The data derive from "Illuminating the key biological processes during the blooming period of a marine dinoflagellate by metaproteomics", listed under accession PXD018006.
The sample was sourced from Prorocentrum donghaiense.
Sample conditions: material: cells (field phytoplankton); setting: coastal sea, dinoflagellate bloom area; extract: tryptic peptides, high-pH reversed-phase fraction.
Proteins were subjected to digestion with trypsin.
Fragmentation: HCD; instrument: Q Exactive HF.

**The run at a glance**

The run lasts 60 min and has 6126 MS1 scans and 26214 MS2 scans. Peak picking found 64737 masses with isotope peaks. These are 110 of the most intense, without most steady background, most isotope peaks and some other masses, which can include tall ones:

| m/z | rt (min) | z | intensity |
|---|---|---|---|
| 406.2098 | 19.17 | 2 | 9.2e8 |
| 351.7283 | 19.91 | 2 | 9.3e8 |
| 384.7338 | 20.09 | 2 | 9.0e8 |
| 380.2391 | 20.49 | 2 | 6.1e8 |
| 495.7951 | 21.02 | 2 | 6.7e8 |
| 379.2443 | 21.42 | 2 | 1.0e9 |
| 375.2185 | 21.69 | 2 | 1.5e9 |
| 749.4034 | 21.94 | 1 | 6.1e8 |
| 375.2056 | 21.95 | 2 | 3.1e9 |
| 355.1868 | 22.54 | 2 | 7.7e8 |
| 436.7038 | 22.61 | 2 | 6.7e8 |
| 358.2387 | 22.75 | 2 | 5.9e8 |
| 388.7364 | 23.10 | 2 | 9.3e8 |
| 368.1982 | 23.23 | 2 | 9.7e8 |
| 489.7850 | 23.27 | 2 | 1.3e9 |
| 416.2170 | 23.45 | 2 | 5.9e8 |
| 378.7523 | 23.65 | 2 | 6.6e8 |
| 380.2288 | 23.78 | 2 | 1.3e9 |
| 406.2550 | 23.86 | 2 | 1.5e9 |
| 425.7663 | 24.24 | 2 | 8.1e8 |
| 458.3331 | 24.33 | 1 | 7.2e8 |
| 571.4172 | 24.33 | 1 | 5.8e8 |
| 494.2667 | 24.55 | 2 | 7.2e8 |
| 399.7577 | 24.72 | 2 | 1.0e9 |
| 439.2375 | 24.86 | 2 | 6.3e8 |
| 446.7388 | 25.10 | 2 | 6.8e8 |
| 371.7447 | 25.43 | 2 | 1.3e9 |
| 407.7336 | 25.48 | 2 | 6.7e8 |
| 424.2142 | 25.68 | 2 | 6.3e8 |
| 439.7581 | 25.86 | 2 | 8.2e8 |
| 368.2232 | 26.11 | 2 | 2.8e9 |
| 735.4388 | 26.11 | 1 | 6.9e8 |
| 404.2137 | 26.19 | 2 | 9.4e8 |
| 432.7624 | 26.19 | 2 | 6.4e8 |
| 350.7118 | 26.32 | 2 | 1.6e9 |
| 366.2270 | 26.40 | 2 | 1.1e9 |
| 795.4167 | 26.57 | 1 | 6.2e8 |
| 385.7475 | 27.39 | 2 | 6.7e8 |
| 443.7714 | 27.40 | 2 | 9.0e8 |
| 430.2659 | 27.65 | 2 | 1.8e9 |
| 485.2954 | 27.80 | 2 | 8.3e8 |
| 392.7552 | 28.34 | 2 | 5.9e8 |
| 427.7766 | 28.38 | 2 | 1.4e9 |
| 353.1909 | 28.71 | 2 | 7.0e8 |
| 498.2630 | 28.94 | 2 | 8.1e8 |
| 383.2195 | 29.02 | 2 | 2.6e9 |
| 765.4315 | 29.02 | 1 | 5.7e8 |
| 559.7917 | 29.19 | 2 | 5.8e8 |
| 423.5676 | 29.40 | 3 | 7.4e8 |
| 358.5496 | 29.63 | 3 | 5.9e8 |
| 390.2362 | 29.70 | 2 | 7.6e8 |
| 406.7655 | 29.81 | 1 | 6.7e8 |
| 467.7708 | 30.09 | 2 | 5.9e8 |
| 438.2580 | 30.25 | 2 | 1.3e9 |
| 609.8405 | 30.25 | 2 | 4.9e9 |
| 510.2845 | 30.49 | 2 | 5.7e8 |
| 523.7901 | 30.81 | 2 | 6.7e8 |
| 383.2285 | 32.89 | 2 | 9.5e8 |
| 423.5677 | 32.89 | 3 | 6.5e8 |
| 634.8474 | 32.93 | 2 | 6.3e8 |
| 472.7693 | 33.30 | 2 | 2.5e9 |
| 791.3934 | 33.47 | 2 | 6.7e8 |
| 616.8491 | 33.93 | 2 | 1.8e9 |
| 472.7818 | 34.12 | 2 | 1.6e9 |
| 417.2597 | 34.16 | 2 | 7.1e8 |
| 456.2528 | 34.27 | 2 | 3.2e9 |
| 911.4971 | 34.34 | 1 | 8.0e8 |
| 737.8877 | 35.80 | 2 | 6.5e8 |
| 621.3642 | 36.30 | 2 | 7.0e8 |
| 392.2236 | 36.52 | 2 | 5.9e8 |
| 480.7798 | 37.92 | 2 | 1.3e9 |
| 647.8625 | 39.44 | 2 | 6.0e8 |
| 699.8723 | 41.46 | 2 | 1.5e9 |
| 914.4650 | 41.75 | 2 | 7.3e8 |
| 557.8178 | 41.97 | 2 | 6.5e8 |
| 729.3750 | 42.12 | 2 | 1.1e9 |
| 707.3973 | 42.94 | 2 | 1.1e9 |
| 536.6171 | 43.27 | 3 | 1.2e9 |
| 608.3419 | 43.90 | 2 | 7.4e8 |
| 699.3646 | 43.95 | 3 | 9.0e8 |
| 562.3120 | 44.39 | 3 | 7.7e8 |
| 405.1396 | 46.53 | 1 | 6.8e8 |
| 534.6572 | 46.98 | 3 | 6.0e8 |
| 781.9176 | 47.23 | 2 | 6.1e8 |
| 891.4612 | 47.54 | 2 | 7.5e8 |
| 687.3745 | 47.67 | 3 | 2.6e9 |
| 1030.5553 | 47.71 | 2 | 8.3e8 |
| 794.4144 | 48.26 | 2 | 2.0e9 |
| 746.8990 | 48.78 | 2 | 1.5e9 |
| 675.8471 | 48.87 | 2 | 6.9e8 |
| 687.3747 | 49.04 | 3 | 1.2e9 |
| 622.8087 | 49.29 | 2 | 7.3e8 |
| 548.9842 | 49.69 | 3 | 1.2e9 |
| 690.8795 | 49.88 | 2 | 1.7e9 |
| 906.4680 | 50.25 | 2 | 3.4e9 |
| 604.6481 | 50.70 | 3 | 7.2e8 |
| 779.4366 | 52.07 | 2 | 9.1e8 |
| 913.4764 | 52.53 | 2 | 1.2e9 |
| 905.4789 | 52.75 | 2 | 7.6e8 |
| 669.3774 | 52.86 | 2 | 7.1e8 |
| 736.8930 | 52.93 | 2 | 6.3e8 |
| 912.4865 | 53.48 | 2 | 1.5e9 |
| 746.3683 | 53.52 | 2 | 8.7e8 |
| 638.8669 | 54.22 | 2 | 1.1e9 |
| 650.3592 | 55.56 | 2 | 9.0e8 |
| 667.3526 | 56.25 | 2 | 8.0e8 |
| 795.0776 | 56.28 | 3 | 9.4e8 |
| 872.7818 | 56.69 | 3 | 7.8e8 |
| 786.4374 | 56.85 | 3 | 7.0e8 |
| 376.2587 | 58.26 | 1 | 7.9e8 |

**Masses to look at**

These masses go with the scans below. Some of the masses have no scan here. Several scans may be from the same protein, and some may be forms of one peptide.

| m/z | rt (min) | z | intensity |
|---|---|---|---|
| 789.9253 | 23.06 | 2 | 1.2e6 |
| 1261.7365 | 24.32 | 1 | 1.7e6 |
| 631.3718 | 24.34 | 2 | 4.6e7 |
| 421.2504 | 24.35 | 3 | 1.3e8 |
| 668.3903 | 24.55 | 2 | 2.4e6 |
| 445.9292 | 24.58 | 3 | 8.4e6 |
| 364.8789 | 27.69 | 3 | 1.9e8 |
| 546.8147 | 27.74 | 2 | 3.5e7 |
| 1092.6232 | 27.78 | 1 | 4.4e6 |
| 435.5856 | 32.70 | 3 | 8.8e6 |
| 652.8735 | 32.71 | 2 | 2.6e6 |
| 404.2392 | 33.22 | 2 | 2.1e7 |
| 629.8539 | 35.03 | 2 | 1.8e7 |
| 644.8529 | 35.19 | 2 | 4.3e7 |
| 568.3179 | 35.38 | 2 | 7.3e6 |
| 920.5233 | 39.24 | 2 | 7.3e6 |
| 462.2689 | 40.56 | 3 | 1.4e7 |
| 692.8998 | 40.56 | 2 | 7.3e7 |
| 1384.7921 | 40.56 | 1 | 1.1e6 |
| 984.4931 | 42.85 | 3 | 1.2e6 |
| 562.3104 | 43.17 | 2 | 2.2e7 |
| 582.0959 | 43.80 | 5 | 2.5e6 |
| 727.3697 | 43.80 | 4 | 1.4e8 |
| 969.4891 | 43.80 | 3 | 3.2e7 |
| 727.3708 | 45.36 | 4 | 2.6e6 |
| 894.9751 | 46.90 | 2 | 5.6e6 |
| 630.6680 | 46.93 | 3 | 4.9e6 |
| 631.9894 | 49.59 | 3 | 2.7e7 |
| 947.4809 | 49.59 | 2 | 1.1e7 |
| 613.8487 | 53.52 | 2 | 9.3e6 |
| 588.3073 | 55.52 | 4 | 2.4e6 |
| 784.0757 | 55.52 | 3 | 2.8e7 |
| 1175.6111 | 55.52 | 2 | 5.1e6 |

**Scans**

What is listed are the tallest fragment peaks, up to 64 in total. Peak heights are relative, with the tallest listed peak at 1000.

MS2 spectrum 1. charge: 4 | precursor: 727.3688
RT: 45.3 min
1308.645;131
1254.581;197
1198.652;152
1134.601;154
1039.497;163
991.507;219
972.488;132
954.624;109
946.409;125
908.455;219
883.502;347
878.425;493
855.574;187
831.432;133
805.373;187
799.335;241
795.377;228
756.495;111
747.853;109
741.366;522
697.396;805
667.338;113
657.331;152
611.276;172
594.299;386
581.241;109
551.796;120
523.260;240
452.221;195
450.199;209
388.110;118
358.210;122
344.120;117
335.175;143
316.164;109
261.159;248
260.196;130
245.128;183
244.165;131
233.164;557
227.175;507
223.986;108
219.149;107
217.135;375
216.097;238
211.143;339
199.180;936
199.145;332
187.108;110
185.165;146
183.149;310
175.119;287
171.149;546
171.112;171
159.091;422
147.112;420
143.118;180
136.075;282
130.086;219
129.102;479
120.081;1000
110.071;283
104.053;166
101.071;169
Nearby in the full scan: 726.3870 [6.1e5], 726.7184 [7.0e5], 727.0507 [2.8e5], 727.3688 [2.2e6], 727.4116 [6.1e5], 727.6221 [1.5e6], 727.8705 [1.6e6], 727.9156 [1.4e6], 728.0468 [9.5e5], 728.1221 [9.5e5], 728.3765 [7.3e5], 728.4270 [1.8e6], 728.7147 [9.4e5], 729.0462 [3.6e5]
Plausible peptides:
1) LLLDSRANPFAVDASGNSALHYAAGYGR - 90%
Peaks accounted for: y1 = 175.12, y4 = 452.22, y5 = 523.26, y6 = 594.30, y15++ = 747.85, y16++ = 805.37, b2 = 227.18, b8 = 883.50, b11 = 1198.65, a2 = 199.18, int ASG = 216.10, int PFA = 316.16, imm H = 110.07, imm F = 120.08, imm Y = 136.08

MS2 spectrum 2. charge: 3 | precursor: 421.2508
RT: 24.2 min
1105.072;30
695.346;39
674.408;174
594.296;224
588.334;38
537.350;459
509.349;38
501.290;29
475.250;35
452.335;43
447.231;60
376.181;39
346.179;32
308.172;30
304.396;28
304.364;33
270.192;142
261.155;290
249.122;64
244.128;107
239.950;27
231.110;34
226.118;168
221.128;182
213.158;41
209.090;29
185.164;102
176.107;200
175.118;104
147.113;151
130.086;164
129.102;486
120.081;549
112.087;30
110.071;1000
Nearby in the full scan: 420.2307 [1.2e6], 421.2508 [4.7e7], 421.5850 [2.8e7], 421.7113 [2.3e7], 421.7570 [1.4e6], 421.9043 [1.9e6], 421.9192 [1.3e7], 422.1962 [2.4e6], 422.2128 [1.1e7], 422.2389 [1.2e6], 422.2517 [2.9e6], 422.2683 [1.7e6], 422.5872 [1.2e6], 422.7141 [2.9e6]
Plausible peptides:
1) RLPLGHLVDNK - 99%
Peaks accounted for: y1 = 147.11, y2 = 261.16, y3 = 376.18, y4 = 475.25, y5 = 588.33, b2 = 270.19, b5 = 537.35, b6 = 674.41, y1-H2O = 129.10, y1-NH3 = 130.09, y2-NH3 = 244.13, b3-H2O++ = 175.12, int LV-CO = 185.16, int LV = 213.16, int LGH = 308.17, imm H = 110.07, imm R-NH3 = 112.09

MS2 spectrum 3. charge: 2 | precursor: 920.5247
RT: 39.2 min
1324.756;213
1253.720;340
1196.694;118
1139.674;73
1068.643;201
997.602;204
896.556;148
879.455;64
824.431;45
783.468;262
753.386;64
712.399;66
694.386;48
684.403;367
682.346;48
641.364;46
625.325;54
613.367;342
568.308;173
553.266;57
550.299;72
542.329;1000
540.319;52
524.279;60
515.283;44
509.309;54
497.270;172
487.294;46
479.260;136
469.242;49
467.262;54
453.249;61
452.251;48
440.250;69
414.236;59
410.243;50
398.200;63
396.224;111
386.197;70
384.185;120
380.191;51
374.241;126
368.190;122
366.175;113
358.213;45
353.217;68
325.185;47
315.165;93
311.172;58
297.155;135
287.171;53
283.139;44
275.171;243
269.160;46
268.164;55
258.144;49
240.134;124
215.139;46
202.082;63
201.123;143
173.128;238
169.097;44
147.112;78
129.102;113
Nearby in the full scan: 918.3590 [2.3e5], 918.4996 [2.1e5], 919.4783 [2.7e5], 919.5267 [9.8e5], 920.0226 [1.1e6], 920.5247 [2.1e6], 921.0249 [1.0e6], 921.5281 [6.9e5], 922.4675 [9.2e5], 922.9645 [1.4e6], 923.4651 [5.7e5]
Plausible peptides:
1) TVGGSLAGGAATLVAAPAVGAK with an M+1 precursor - 99%
Peaks accounted for: y1 = 147.11, y3 = 275.17, y4 = 374.24, y6 = 542.33, y7 = 613.37, y8 = 684.40, y9 = 783.47, y10 = 896.56, y11 = 997.60, y12 = 1068.64, y13 = 1139.67, y14 = 1196.69, y15 = 1253.72, y16 = 1324.76, b2 = 201.12, b3 = 258.14, b4 = 315.17, b6 = 515.28, y1-H2O = 129.10, b3-H2O = 240.13, b4-H2O = 297.16, b5-H2O = 384.19, b6-H2O = 497.27, b7-H2O = 568.31, b8-H2O = 625.33, b9-H2O = 682.35, b10-H2O = 753.39, b11-H2O = 824.43, a2 = 173.13, a4 = 287.17, int AP = 169.10, int GGS = 202.08, int TL = 215.14, int PAV = 268.16, int AAPA = 311.17, int PAVG = 325.19, int PAVGA = 396.22

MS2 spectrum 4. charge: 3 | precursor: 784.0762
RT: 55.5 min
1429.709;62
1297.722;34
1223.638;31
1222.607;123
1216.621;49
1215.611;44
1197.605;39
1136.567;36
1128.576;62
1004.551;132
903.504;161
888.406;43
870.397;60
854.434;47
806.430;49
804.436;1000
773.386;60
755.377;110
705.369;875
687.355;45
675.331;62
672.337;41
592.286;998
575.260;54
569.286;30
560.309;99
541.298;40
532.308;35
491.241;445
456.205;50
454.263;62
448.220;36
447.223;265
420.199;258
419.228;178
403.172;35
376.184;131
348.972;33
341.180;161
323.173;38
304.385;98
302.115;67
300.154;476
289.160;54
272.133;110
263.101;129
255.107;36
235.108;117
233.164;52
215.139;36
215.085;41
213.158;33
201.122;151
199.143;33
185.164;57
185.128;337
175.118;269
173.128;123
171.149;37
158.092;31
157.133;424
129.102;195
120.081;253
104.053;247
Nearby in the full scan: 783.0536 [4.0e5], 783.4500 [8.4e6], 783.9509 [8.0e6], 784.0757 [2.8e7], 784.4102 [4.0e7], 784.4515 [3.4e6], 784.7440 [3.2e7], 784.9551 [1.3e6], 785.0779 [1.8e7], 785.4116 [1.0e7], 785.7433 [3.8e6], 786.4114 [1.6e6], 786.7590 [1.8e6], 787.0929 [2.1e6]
Plausible peptides:
1) ALDFIDPDKLSMTVVLTAMNR - 99%
Peaks accounted for: y1 = 175.12, y2 = 289.16, y3 = 420.20, y4 = 491.24, y5 = 592.29, y6 = 705.37, y7 = 804.44, y8 = 903.50, y9 = 1004.55, y11 = 1222.61, b2 = 185.13, b3 = 300.15, b4 = 447.22, b5 = 560.31, b6 = 675.33, b10 = 1128.58, b11 = 1215.61, y1-NH3 = 158.09, y2-NH3 = 272.13, y3-NH3 = 403.17, y5-NH3 = 575.26, y6-H2O = 687.36, b11-H2O = 1197.61, b13-H2O = 1429.71, a2 = 157.13, a4 = 419.23, a5 = 532.31, int VV-CO = 171.15, int LS-CO = 173.13, int VL-CO = 185.16, int VV = 199.14, int LS = 201.12, int VL = 213.16, int LT = 215.14, int DF-CO = 235.11, int DF = 263.10, int PDK = 341.18, int LDF = 376.18, int PDKL = 454.26, int DPDK = 456.21, int PDKLS = 541.30, int PDKLSM = 672.34, imm M = 104.05, imm F = 120.08, b11 isotope = 1216.62

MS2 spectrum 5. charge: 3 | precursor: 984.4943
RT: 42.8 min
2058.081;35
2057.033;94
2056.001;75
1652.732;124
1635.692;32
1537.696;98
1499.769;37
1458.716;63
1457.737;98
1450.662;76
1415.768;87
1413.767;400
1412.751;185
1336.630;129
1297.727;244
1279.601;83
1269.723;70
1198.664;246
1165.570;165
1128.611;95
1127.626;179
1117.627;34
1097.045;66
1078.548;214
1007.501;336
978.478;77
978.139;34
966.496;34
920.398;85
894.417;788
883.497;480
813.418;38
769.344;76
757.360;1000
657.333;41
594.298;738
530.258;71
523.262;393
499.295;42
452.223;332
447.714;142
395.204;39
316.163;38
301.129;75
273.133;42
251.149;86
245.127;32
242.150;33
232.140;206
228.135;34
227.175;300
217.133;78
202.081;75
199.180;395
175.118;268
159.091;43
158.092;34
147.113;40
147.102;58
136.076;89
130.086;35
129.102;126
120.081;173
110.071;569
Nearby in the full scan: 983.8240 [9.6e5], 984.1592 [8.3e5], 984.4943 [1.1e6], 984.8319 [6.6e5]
Plausible peptides:
1) LLLDSRANPFAVDSNGNSALHYAAGYGR with an M+2 precursor - 99%
Peaks accounted for: y1 = 175.12, y2 = 232.14, y3 = 395.20, y4 = 452.22, y5 = 523.26, y6 = 594.30, y7 = 757.36, y8 = 894.42, y8++ = 447.71, y9 = 1007.50, y10 = 1078.55, y11 = 1165.57, y12 = 1279.60, y13 = 1336.63, y14 = 1450.66, y15 = 1537.70, y16 = 1652.73, b2 = 227.18, b8 = 883.50, b10 = 1127.63, b11 = 1198.66, b12 = 1297.73, b13 = 1412.75, b14 = 1499.77, b21++ = 1097.05, y1-NH3 = 158.09, y16-NH3 = 1635.69, a2 = 199.18, a12 = 1269.72, precursor-NH3+++ = 978.14, int SN = 202.08, int PF-CO = 217.13, int PF = 245.13, int LH = 251.15, int HY-CO = 273.13, int HY = 301.13, int PFA = 316.16, int PFAVD = 530.26, imm H = 110.07, imm F = 120.08, imm Y = 136.08, precursor-NH3+++ isotope = 978.48

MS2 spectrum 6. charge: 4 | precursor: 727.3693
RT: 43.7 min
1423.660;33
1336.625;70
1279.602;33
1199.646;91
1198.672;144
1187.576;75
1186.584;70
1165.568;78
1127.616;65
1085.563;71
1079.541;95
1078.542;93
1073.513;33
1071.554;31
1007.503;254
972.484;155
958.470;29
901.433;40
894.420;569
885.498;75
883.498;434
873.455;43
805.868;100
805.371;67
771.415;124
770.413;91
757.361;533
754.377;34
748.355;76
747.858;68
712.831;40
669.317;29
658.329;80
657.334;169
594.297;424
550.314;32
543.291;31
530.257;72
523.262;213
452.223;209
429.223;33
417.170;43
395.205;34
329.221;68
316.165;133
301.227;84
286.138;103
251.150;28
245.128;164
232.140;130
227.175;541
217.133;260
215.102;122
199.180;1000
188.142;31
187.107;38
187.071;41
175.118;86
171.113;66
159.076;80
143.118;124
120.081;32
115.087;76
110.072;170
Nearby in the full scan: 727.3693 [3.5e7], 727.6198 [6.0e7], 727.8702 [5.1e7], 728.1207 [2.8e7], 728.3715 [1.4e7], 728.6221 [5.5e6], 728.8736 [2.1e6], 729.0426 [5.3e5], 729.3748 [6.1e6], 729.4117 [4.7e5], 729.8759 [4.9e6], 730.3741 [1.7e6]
The same precursor as scan 1, but 2 min earlier. Recurring here: scan 1's b2, b8, y1, y4, y5, y6, y15++ and y16++.
Plausible peptides:
1) LLLDSRANPFAVDASGNSALHYAAGYGR - 99%
Peaks accounted for: y1 = 175.12, y2 = 232.14, y3 = 395.21, y4 = 452.22, y5 = 523.26, y6 = 594.30, y7 = 757.36, y8 = 894.42, y9 = 1007.50, y10 = 1078.54, y11 = 1165.57, y12 = 1279.60, y13 = 1336.63, y14 = 1423.66, y15++ = 747.86, y16++ = 805.37, b2 = 227.18, b8 = 883.50, b10 = 1127.62, a2 = 199.18, int AV-CO = 143.12, int AS = 159.08, int AV = 171.11, int DA = 187.07, int VD-CO = 187.11, int VD = 215.10, int PF-CO = 217.13, int PF = 245.13, int LH = 251.15, int AVD = 286.14, int PFA = 316.17, int SRAN = 429.22, int PFAVD = 530.26, imm H = 110.07, imm F = 120.08, y15++ isotope = 748.36, y16++ isotope = 805.87, y10 isotope = 1079.54

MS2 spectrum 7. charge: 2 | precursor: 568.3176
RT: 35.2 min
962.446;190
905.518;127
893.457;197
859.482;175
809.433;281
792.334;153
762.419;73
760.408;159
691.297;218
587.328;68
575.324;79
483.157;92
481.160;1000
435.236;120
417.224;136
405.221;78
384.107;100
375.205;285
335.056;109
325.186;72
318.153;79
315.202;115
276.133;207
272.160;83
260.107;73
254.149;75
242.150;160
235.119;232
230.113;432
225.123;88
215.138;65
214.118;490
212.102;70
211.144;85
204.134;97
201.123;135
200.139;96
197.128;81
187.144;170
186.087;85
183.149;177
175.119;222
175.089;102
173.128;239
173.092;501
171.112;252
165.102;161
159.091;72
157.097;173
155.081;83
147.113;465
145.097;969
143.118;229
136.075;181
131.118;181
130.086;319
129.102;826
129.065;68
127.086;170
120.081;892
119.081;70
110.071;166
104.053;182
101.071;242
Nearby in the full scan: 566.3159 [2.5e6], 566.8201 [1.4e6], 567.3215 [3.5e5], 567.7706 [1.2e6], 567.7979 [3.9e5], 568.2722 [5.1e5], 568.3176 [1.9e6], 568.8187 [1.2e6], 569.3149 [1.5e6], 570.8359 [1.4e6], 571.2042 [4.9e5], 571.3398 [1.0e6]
Plausible peptides:
1) [+43.0058]-IGLPHTVPMK - 85%
Peaks accounted for: y1 = 147.11, y3 = 375.21, y5 = 575.32, y7 = 809.43, y7++ = 405.22, b1 = 157.10, b2 = 214.12, y1-NH3 = 130.09, a1 = 129.10, int PHTV = 435.24, imm M = 104.05, imm H = 110.07

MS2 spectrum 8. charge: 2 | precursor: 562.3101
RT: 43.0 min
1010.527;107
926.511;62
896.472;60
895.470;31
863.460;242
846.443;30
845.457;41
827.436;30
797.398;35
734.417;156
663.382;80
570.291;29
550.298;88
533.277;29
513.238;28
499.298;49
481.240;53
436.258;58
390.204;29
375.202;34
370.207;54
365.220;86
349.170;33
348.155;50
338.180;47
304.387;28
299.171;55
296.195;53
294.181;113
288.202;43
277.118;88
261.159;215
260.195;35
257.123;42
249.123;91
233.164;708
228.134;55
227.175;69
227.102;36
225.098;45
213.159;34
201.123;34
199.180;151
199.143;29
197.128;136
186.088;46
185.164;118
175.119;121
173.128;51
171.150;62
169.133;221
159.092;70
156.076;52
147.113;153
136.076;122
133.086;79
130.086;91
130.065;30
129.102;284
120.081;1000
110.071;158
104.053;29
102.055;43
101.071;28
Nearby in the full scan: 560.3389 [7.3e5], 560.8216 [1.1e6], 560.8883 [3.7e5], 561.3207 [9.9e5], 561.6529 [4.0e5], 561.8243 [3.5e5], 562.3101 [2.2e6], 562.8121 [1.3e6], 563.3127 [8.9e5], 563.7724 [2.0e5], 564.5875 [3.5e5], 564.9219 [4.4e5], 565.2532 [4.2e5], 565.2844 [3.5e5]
Plausible peptides:
1) IFEALNAAFK - 99%
Peaks accounted for: y1 = 147.11, y2 = 294.18, y3 = 365.22, y4 = 436.26, y5 = 550.30, y6 = 663.38, y7 = 734.42, y8 = 863.46, y9 = 1010.53, b2 = 261.16, b3 = 390.20, y1-H2O = 129.10, y1-NH3 = 130.09, y8-H2O = 845.46, a2 = 233.16, int NA = 186.09, int LN = 228.13, int FE-CO = 249.12, int NAA = 257.12, int FE = 277.12, int ALN = 299.17, int FEA = 348.16, int ALNA = 370.21, imm E = 102.06, imm F = 120.08

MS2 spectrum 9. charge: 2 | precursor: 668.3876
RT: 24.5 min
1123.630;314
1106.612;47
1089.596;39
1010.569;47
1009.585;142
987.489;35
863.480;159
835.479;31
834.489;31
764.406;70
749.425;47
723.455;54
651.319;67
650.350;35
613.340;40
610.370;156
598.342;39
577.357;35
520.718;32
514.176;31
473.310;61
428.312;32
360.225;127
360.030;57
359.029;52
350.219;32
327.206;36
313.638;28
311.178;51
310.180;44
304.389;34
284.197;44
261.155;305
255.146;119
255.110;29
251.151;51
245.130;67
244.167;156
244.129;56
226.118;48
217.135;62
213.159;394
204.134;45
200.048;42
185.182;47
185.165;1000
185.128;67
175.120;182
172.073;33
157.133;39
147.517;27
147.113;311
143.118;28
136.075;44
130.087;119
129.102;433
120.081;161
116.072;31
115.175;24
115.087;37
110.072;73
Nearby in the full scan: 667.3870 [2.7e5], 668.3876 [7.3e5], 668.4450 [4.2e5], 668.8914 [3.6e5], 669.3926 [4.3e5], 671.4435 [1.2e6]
Plausible peptides:
1) IVNGTQLHLVNK - 98%
Peaks accounted for: y1 = 147.11, y2 = 261.16, y3 = 360.23, y4 = 473.31, y5 = 610.37, y6 = 723.46, y9 = 1009.59, y10 = 1123.63, b2 = 213.16, b3 = 327.21, b6 = 613.34, b8 = 863.48, y1-H2O = 129.10, y1-NH3 = 130.09, y2-NH3 = 244.13, y7-NH3 = 834.49, y10-NH3 = 1106.61, b3-NH3 = 310.18, a2 = 185.17, a8 = 835.48, int NG = 172.07, int LH = 251.15, int HLV = 350.22, imm H = 110.07

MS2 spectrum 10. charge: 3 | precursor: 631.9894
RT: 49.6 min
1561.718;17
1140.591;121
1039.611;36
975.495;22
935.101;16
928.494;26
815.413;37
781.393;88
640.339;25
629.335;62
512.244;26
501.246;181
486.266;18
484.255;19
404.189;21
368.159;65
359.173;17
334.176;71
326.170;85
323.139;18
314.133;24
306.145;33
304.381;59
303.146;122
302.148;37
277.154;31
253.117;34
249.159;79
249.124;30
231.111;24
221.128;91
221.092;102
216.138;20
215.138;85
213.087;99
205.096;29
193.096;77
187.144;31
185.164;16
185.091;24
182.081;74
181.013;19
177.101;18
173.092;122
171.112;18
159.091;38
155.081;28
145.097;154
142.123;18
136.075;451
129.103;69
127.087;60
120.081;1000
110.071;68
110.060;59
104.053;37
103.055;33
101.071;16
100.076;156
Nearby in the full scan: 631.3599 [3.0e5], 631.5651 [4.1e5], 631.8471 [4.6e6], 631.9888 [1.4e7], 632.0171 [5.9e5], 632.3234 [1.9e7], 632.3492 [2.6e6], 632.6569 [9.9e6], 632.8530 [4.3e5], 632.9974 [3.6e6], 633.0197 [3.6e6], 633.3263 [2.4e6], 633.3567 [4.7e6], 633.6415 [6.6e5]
Plausible peptides:
1) ATFGYLTPDLWKPTHF - 99%
Peaks accounted for: y2 = 303.15, y3 = 404.19, y4 = 501.25, y5 = 629.34, y6 = 815.41, y7 = 928.49, y9 = 1140.59, b2 = 173.09, b2-H2O = 155.08, b3-H2O = 302.15, b4-H2O = 359.17, a2 = 145.10, int FG-CO = 177.10, int PD-CO = 185.09, int LT-CO = 187.14, int GY-CO = 193.10, int FG = 205.10, int PD = 213.09, int LT = 215.14, int GY = 221.09, int TF-CO = 221.13, int TF-H2O = 231.11, int TF = 249.12, int YL-CO = 249.16, int YL = 277.15, int TFG = 306.15, int TPD = 314.13, int PDL = 326.17, int GYL = 334.18, int FGY = 368.16, int PDLW = 512.24, int PDLWK = 640.34, imm H = 110.07, imm F = 120.08, imm Y = 136.08, imm W = 159.09

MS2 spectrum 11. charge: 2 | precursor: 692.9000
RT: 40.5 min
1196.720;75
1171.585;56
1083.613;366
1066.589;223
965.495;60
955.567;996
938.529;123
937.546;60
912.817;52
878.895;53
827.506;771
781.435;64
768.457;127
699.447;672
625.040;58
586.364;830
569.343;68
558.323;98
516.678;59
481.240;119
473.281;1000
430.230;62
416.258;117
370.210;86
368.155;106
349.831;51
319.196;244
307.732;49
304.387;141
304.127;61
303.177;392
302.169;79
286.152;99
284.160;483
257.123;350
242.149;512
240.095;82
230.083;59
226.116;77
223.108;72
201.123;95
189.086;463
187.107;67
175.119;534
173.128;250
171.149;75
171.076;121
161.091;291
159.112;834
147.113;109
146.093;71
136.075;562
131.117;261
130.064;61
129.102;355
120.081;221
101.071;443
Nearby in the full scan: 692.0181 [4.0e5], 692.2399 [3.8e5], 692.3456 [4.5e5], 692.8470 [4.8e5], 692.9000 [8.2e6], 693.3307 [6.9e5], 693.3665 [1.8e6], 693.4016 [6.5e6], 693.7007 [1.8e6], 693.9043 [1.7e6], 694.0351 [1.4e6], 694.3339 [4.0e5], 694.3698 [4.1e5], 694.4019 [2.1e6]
Plausible peptides:
1) TSLQQQILGLQR - 99%
Peaks accounted for: y1 = 175.12, y2 = 303.18, y3 = 416.26, y4 = 473.28, y5 = 586.36, y6 = 699.45, y7 = 827.51, y8 = 955.57, y9 = 1083.61, y10 = 1196.72, b2 = 189.09, b3 = 302.17, b4 = 430.23, y2-NH3 = 286.15, y5-NH3 = 569.34, y8-NH3 = 938.53, y9-NH3 = 1066.59, b2-H2O = 171.08, b3-H2O = 284.16, a2 = 161.09, int SL-CO = 173.13, int SL = 201.12, int LQ = 242.15, int QQ = 257.12, int LQQ = 370.21, imm Q = 101.07

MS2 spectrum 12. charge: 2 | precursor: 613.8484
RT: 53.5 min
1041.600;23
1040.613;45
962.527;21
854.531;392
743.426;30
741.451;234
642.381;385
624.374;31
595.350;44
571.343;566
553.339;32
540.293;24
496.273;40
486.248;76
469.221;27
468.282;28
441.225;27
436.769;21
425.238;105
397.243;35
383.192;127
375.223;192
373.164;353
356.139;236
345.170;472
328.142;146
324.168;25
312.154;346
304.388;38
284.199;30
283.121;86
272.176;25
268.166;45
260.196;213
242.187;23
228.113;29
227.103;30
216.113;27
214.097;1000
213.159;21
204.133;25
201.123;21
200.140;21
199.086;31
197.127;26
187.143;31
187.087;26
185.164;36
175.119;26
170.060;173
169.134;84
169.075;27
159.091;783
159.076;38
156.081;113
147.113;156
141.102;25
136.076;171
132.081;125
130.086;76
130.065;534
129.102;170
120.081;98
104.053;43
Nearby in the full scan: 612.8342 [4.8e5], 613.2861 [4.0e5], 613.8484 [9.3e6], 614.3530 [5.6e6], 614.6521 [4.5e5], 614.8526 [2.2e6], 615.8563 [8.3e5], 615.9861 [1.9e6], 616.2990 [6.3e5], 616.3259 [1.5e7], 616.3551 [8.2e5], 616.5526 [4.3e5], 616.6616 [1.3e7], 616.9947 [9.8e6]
Plausible peptides:
1) WWLVAPVDLK - 99%
Peaks accounted for: y1 = 147.11, y2 = 260.20, y3 = 375.22, y5 = 571.34, y6 = 642.38, y7 = 741.45, y8 = 854.53, y9 = 1040.61, b2 = 373.16, b3 = 486.25, y1-H2O = 129.10, y1-NH3 = 130.09, y2-H2O = 242.19, y6-H2O = 624.37, a2 = 345.17, int PV-CO = 169.13, int LV-CO = 185.16, int PV = 197.13, int LV = 213.16, int VAP = 268.17, int PVD = 312.15, int APVD = 383.19, int PVDL = 425.24, imm W = 159.09

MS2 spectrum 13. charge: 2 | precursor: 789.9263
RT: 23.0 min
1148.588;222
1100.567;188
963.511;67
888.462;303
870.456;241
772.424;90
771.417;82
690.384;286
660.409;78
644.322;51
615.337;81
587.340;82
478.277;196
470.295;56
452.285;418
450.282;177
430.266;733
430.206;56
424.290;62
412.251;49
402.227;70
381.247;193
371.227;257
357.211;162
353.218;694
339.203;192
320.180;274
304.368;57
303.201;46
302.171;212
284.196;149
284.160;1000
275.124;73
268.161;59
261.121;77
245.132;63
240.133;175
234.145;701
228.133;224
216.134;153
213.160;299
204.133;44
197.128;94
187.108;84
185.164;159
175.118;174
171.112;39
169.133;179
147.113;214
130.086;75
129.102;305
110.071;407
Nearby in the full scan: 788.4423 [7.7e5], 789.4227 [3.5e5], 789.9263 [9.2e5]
Plausible peptides:
1) INLHHSSVPYPVSK with an M+1 precursor - 99%
Peaks accounted for: y1 = 147.11, y2 = 234.15, y4 = 430.27, y6 = 690.38, y9 = 963.51, y10 = 1100.57, b2 = 228.13, b4 = 478.28, b5 = 615.34, b8 = 888.46, b10 = 1148.59, y1-H2O = 129.10, y1-NH3 = 130.09, y2-H2O = 216.13, y4-H2O = 412.25, y7-NH3 = 772.42, b8-H2O = 870.46, a4 = 450.28, a5 = 587.34, int VP-CO = 169.13, int SV = 187.11, int VP = 197.13, int PY = 261.12, int HH = 275.12, int SVP = 284.16, imm H = 110.07

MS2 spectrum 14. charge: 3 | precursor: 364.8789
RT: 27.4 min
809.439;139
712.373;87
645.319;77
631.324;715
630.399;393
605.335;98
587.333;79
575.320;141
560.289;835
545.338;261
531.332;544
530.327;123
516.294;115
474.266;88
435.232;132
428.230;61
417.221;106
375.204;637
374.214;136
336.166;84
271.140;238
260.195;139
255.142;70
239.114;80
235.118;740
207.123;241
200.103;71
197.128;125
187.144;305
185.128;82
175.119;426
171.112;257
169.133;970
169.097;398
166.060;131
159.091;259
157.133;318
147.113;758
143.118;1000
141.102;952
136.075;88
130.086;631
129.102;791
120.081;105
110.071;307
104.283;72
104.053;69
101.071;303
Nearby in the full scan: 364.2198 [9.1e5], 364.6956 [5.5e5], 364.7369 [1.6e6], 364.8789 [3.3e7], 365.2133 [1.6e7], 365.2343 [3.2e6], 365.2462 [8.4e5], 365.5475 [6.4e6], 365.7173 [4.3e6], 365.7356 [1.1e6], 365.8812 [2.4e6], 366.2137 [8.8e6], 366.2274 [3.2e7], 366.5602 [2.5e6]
Relative to scan 7, this peptide measures about 43.01 Da lighter. Shared peaks include scan 7's y1, y3, y5 and y7. Moved by the same mass: scan 7's b2 to 171.11.
Plausible peptides:
1) IGLPHTVPMK - 98%
Peaks accounted for: y1 = 147.11, y3 = 375.20, y5 = 575.32, y6 = 712.37, y7 = 809.44, b2 = 171.11, y1-H2O = 129.10, y1-NH3 = 130.09, a2 = 143.12, int PHT = 336.17, int PHTV = 435.23, imm M = 104.05, imm H = 110.07

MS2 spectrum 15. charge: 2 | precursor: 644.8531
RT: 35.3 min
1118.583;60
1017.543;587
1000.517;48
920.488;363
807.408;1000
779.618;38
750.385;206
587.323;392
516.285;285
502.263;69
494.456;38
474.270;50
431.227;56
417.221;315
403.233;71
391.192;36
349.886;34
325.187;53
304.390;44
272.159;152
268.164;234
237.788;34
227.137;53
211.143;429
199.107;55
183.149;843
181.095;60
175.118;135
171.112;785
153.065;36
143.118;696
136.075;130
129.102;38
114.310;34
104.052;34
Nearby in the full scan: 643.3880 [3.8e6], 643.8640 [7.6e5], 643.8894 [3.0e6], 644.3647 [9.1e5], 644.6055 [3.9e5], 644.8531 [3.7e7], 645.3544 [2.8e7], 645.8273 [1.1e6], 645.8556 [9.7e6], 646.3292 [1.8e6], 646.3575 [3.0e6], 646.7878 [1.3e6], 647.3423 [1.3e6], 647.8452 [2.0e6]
Plausible peptides:
1) GITPLGYAVGGNR[+14.0157] - 40%
Peaks accounted for: y4 = 417.22, y5 = 516.29, y6 = 587.32, y7 = 750.39, y8 = 807.41, y9 = 920.49, y10 = 1017.54, y11 = 1118.58, b2 = 171.11, b3 = 272.16, y10-NH3 = 1000.52, a2 = 143.12, int TP-H2O = 181.10, int PL-CO = 183.15, int TP = 199.11, int PL = 211.14, int PLG = 268.16, int PLGY = 431.23, int PLGYA = 502.26, imm Y = 136.08

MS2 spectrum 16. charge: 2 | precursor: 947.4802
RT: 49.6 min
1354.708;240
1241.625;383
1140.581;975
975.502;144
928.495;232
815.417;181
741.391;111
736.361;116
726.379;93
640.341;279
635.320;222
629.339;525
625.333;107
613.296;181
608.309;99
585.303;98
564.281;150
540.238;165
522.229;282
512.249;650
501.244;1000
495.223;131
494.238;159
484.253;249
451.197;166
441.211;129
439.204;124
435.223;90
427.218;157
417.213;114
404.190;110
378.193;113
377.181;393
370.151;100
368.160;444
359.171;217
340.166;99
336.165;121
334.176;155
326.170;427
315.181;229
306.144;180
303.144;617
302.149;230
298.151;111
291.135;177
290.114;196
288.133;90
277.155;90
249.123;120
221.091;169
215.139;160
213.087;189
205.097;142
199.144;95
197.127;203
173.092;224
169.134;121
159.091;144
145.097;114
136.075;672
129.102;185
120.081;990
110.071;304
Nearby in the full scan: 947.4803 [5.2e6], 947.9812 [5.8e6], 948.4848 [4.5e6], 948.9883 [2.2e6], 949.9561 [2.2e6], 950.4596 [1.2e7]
Same neutral mass as scan 10, in a different charge state and at about the same time. Recurring here: that scan's b2, y2, y3, y4, y5, y6, y7 and y9.
Plausible peptides:
1) ATFGYLTPDLWKPTHF - 99%
Peaks accounted for: y2 = 303.14, y3 = 404.19, y4 = 501.24, y5 = 629.34, y6 = 815.42, y7 = 928.50, y9 = 1140.58, y10 = 1241.63, y11 = 1354.71, b2 = 173.09, b4 = 377.18, b5 = 540.24, b3-H2O = 302.15, b4-H2O = 359.17, b5-H2O = 522.23, b6-H2O = 635.32, b7-H2O = 736.36, a2 = 145.10, a5 = 512.25, int LT-H2O = 197.13, int FG = 205.10, int PD = 213.09, int LT = 215.14, int GY = 221.09, int TF = 249.12, int YL = 277.16, int TFG-H2O = 288.13, int TFG = 306.14, int WK = 315.18, int PDL = 326.17, int GYL = 334.18, int PTH = 336.17, int FGY = 368.16, int LTPD = 427.22, int GYLT = 435.22, int PDLWK = 640.34, imm H = 110.07, imm F = 120.08, imm Y = 136.08, imm W = 159.09

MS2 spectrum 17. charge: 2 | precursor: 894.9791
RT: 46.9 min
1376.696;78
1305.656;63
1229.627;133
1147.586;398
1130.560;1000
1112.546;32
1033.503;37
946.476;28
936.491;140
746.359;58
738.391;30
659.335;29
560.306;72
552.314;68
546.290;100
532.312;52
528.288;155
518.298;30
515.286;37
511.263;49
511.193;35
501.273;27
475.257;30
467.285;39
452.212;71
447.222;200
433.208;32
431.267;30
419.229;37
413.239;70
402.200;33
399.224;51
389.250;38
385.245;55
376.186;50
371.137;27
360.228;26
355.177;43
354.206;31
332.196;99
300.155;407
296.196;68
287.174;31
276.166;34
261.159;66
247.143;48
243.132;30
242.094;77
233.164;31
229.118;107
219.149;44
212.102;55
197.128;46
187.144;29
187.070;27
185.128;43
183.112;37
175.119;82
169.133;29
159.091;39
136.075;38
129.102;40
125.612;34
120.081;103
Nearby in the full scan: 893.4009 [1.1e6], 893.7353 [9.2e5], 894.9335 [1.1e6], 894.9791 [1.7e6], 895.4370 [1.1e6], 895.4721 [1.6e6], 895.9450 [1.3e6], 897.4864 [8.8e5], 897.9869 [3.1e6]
Plausible peptides:
1) LDALFVPSSLSMPQQR - 90%
Peaks accounted for: y1 = 175.12, y4 = 528.29, y6 = 746.36, y8 = 946.48, y9 = 1033.50, y10 = 1130.56, y11 = 1229.63, y12 = 1376.70, b2 = 229.12, b3 = 300.16, b4 = 413.24, b5 = 560.31, y4-NH3 = 511.26, y10-H2O = 1112.55, a4 = 385.25, a5 = 532.31, int VP-CO = 169.13, int AL = 185.13, int DA = 187.07, int VP = 197.13, int FV-CO = 219.15, int LF-CO = 233.16, int FV = 247.14, int LF = 261.16, int ALF = 332.20, int LFV = 360.23, int ALFV = 431.27, int DALF = 447.22, imm F = 120.08

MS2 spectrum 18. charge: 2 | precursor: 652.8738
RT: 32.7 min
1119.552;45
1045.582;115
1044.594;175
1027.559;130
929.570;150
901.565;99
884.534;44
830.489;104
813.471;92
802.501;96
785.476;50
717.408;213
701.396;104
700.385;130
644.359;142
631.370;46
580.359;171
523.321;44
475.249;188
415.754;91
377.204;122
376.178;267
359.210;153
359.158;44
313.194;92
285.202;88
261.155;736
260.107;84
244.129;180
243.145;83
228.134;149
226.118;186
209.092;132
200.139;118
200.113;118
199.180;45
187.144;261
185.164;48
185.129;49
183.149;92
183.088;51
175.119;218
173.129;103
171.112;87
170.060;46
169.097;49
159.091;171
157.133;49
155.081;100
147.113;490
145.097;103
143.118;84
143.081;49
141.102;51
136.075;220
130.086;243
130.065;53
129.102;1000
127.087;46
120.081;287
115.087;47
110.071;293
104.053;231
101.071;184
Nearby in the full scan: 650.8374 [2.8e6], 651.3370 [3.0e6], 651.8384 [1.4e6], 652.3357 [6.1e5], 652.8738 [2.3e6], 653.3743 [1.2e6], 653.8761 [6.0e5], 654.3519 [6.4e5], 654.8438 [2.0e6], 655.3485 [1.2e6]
Compared with scan 2, this peptide measures about 43.00 Da heavier. Shared peaks include scan 2's y1, y2, y3 and y4. Shifted by that mass: scan 2's b2 to 313.19, b5 to 580.36, b6 to 717.41.
Plausible peptides:
1) [+43.0058]-RLPLGHLVDNK - 85%
Peaks accounted for: y1 = 147.11, y2 = 261.16, y3 = 376.18, y4 = 475.25, b1 = 200.11, b2 = 313.19, b5 = 580.36, b6 = 717.41, b6++ = 359.21, b7 = 830.49, b7++ = 415.75, b8 = 929.57, b9 = 1044.59, y1-H2O = 129.10, y1-NH3 = 130.09, y2-H2O = 243.15, y2-NH3 = 244.13, y3-NH3 = 359.16, b6-NH3 = 700.39, b7-NH3 = 813.47, b9-NH3 = 1027.56, a2 = 285.20, a7 = 802.50, a8 = 901.57, precursor-NH3++ = 644.36, int LG-CO = 143.12, int LG = 171.11, imm H = 110.07

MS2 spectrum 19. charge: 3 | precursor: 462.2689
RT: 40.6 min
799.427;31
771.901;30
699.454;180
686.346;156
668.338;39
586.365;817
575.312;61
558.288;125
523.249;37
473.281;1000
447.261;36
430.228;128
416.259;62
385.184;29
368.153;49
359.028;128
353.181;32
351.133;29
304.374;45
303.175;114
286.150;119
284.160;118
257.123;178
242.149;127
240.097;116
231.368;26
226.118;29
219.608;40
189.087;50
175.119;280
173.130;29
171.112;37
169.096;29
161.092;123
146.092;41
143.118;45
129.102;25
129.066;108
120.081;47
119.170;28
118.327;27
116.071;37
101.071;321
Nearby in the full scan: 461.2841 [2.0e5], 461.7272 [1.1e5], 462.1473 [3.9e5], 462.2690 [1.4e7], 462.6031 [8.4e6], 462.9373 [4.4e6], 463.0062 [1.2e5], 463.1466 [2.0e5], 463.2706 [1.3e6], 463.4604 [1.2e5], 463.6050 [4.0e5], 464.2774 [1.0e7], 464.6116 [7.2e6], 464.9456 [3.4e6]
The same neutral mass as scan 11, in a different charge state and at about the same time. Recurring here: that scan's b2, b4, y1, y2, y3, y4, y5 and y6.
Plausible peptides:
1) TSLQQQILGLQR - 99%
Peaks accounted for: y1 = 175.12, y2 = 303.18, y3 = 416.26, y4 = 473.28, y5 = 586.37, y6 = 699.45, b2 = 189.09, b4 = 430.23, b5 = 558.29, b6 = 686.35, b7 = 799.43, y2-NH3 = 286.15, b3-H2O = 284.16, b6-H2O = 668.34, a2 = 161.09, int LG-CO = 143.12, int LG = 171.11, int LQ = 242.15, int QQ = 257.12, int QQQ = 385.18, imm Q = 101.07

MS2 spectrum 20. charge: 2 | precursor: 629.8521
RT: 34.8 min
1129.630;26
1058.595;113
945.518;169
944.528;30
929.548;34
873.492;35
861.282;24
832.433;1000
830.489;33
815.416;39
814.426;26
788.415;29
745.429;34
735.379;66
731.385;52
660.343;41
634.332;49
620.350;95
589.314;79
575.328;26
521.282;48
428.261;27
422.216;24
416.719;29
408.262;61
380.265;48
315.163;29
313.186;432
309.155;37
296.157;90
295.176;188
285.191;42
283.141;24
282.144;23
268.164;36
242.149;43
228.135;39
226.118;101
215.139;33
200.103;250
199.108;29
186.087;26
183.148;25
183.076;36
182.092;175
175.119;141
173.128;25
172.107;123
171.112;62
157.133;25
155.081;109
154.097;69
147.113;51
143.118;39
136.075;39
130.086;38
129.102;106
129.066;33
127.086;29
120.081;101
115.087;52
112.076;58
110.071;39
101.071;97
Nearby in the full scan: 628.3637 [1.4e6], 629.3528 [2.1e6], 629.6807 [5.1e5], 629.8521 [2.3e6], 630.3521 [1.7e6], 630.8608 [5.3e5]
Plausible peptides:
1) QALLPTTVQMR with an M+1 precursor - 99%
Peaks accounted for: y1 = 175.12, y5 = 634.33, y6 = 735.38, y7 = 832.43, y7++ = 416.72, y8 = 945.52, y9 = 1058.60, y10 = 1129.63, b2 = 200.10, b3 = 313.19, y5-NH3++ = 309.16, y7-H2O = 814.43, b2-H2O = 182.09, b2-NH3 = 183.08, b3-H2O = 295.18, b3-NH3 = 296.16, b4-H2O = 408.26, a1 = 101.07, a2 = 172.11, a3 = 285.19, precursor-H2O++ = 620.35, int PT-CO = 171.11, int PT = 199.11, int VQ = 228.14

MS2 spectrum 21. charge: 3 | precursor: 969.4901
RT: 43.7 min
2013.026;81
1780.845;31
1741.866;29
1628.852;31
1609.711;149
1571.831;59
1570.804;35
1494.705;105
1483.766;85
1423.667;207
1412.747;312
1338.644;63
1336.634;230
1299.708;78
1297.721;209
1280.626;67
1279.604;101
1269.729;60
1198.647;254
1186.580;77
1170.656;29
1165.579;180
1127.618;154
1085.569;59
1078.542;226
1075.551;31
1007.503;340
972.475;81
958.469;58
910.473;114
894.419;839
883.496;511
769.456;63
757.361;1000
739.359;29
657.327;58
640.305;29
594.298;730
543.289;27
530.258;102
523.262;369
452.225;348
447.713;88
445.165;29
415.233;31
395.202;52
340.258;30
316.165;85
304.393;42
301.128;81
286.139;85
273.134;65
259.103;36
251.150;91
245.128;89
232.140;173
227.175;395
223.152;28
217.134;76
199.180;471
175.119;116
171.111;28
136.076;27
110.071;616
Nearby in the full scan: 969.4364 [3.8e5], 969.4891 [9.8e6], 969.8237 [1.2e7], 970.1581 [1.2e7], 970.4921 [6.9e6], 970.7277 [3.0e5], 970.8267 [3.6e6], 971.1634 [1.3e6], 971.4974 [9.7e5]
The same neutral mass as scan 6, at another charge and at about the same time. Recurring here: that scan's y7, y8, y9, y10, y11, y12, y13 and y14.
Plausible peptides:
1) LLLDSRANPFAVDASGNSALHYAAGYGR - 99%
Peaks accounted for: y1 = 175.12, y2 = 232.14, y3 = 395.20, y4 = 452.23, y5 = 523.26, y6 = 594.30, y7 = 757.36, y8 = 894.42, y8++ = 447.71, y9 = 1007.50, y10 = 1078.54, y11 = 1165.58, y12 = 1279.60, y12++ = 640.31, y13 = 1336.63, y14 = 1423.67, y15 = 1494.71, b2 = 227.18, b3 = 340.26, b7 = 769.46, b8 = 883.50, b10 = 1127.62, b11 = 1198.65, b12 = 1297.72, b13 = 1412.75, b15 = 1570.80, b17 = 1741.87, b20 = 2013.03, b21++ = 1075.55, a2 = 199.18, a11 = 1170.66, a12 = 1269.73, int AV = 171.11, int PF-CO = 217.13, int LH-CO = 223.15, int PF = 245.13, int LH = 251.15, int SGN = 259.10, int HY-CO = 273.13, int AVD = 286.14, int HY = 301.13, int PFA = 316.17, int PFAV = 415.23, int PFAVD = 530.26, imm H = 110.07, imm Y = 136.08

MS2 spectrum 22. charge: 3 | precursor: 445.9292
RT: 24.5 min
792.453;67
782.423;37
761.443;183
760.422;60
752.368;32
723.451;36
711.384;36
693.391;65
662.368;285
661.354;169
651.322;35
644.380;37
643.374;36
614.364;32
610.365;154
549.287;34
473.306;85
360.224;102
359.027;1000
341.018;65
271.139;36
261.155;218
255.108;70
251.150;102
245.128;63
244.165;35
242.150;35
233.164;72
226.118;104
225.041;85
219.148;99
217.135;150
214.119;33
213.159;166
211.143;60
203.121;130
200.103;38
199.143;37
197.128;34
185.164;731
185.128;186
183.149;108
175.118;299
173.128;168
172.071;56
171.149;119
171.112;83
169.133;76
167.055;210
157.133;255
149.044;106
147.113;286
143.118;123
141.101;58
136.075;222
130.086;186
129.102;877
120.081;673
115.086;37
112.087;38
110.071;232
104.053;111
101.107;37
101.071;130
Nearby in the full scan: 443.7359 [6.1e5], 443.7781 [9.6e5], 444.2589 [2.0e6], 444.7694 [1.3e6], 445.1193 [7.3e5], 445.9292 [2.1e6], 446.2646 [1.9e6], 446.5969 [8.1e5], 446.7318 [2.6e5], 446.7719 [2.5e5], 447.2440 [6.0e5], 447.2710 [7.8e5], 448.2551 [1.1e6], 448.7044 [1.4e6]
Same neutral mass as scan 9, in a different charge state and at about the same time. The peaks in common include that scan's b2, y1, y2, y3, y4, y5 and y6.
Plausible peptides:
1) IVNGTQLHLVNK - 98%
Peaks accounted for: y1 = 147.11, y2 = 261.16, y3 = 360.22, y4 = 473.31, y5 = 610.37, y6 = 723.45, b2 = 213.16, y1-H2O = 129.10, y1-NH3 = 130.09, a2 = 185.16, int VNG = 271.14, imm Q = 101.07, imm K = 101.11, imm H = 110.07

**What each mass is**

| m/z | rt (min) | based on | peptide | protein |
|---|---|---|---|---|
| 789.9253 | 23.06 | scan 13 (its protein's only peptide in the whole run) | INLHHSSVPYPVSK with an M+1 precursor | Phosphoribosyl-AMP cyclohydrolase (A0ABN9UTQ5) (rests on one peptide) |
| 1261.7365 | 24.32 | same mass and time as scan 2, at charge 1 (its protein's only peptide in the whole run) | RLPLGHLVDNK | Serine/threonine-protein phosphatase (A0ABN9WG58) (rests on one peptide) |
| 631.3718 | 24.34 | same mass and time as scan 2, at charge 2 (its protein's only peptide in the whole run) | RLPLGHLVDNK | Serine/threonine-protein phosphatase (A0ABN9WG58) (rests on one peptide) |
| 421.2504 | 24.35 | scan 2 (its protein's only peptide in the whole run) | RLPLGHLVDNK | Serine/threonine-protein phosphatase (A0ABN9WG58) (rests on one peptide) |
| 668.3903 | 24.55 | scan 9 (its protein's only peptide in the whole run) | IVNGTQLHLVNK | Uncharacterized protein (A0ABN9WIJ1) (rests on one peptide) |
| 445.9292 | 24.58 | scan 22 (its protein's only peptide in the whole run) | IVNGTQLHLVNK | Uncharacterized protein (A0ABN9WIJ1) (rests on one peptide) |
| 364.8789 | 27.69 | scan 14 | IGLPHTVPMK | Small ribosomal subunit protein uS5 (A0ABN9W5Z7) |
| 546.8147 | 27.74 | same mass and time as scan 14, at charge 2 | IGLPHTVPMK | Small ribosomal subunit protein uS5 (A0ABN9W5Z7) |
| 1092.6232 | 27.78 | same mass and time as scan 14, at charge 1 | IGLPHTVPMK | Small ribosomal subunit protein uS5 (A0ABN9W5Z7) |
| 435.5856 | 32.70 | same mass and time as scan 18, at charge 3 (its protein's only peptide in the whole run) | [+43.0058]-RLPLGHLVDNK | Serine/threonine-protein phosphatase (A0ABN9WG58) (rests on one peptide) |
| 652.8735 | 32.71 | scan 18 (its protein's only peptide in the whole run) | [+43.0058]-RLPLGHLVDNK | Serine/threonine-protein phosphatase (A0ABN9WG58) (rests on one peptide) |
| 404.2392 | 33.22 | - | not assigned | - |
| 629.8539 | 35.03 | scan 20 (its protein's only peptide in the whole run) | QALLPTTVQMR with an M+1 precursor | Uncharacterized protein (A0ABN9W341) (rests on one peptide) |
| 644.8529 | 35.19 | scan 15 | GITPLGYAVGGNR[+14.0157] (only a guess) | Ankyrin repeat domain-containing protein (A0ABN9XTP6), if the peptide is right |
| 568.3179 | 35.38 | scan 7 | [+43.0058]-IGLPHTVPMK | Small ribosomal subunit protein uS5 (A0ABN9W5Z7) |
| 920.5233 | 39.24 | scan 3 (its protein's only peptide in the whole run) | TVGGSLAGGAATLVAAPAVGAK with an M+1 precursor | Uncharacterized protein (A0ABN9SAY5) (rests on one peptide) |
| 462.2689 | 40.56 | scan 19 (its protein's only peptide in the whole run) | TSLQQQILGLQR | Cilia- and flagella-associated protein 157 (A0ABN9XXB8) (rests on one peptide) |
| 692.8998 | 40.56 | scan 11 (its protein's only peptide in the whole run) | TSLQQQILGLQR | Cilia- and flagella-associated protein 157 (A0ABN9XXB8) (rests on one peptide) |
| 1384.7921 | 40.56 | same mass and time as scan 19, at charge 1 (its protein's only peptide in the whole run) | TSLQQQILGLQR | Cilia- and flagella-associated protein 157 (A0ABN9XXB8) (rests on one peptide) |
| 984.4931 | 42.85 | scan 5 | LLLDSRANPFAVDSNGNSALHYAAGYGR with an M+2 precursor | a variant or close relative of Ankyrin repeat domain-containing protein (A0ABN9XTP6) |
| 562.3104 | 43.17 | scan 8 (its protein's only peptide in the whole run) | IFEALNAAFK | J domain-containing protein (A0ABN9QXG1) (rests on one peptide) |
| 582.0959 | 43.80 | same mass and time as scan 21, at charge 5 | LLLDSRANPFAVDASGNSALHYAAGYGR | Ankyrin repeat domain-containing protein (A0ABN9XTP6) |
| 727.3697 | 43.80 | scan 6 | LLLDSRANPFAVDASGNSALHYAAGYGR | Ankyrin repeat domain-containing protein (A0ABN9XTP6) |
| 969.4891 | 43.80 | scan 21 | LLLDSRANPFAVDASGNSALHYAAGYGR | Ankyrin repeat domain-containing protein (A0ABN9XTP6) |
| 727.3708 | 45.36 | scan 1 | LLLDSRANPFAVDASGNSALHYAAGYGR | Ankyrin repeat domain-containing protein (A0ABN9XTP6) |
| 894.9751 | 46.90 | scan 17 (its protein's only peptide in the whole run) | LDALFVPSSLSMPQQR | Rhodanese domain-containing protein (A0ABN9TXI8) (rests on one peptide) |
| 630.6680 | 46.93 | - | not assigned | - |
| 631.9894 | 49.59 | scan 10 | ATFGYLTPDLWKPTHF | Small ribosomal subunit protein uS5 (A0ABN9W5Z7) |
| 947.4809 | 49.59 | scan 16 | ATFGYLTPDLWKPTHF | Small ribosomal subunit protein uS5 (A0ABN9W5Z7) |
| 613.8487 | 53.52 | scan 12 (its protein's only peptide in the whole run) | WWLVAPVDLK | Uncharacterized protein (A0ABN9RYL5) (rests on one peptide) |
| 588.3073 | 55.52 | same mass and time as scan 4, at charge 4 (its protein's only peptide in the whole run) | ALDFIDPDKLSMTVVLTAMNR | Amine oxidase (A0ABN9PY27) (rests on one peptide) |
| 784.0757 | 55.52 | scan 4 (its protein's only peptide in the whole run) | ALDFIDPDKLSMTVVLTAMNR | Amine oxidase (A0ABN9PY27) (rests on one peptide) |
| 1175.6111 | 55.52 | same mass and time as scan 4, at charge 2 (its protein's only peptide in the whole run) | ALDFIDPDKLSMTVVLTAMNR | Amine oxidase (A0ABN9PY27) (rests on one peptide) |

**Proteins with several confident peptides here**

- Scans 1, 5, 6 and 21: 2 peptides of Ankyrin repeat domain-containing protein (PCOR1329_LOCUS79571, A0ABN9XTP6, Prorocentrum cordatum) or of its close relatives. Scan 15 may belong here too.
- Scans 7, 10, 14 and 16: 2 peptides of Small ribosomal subunit protein uS5 (PCOR1329_LOCUS64362, A0ABN9W5Z7, Prorocentrum cordatum). These scans cover residues 851-860 and 923-938 of its 958 residues.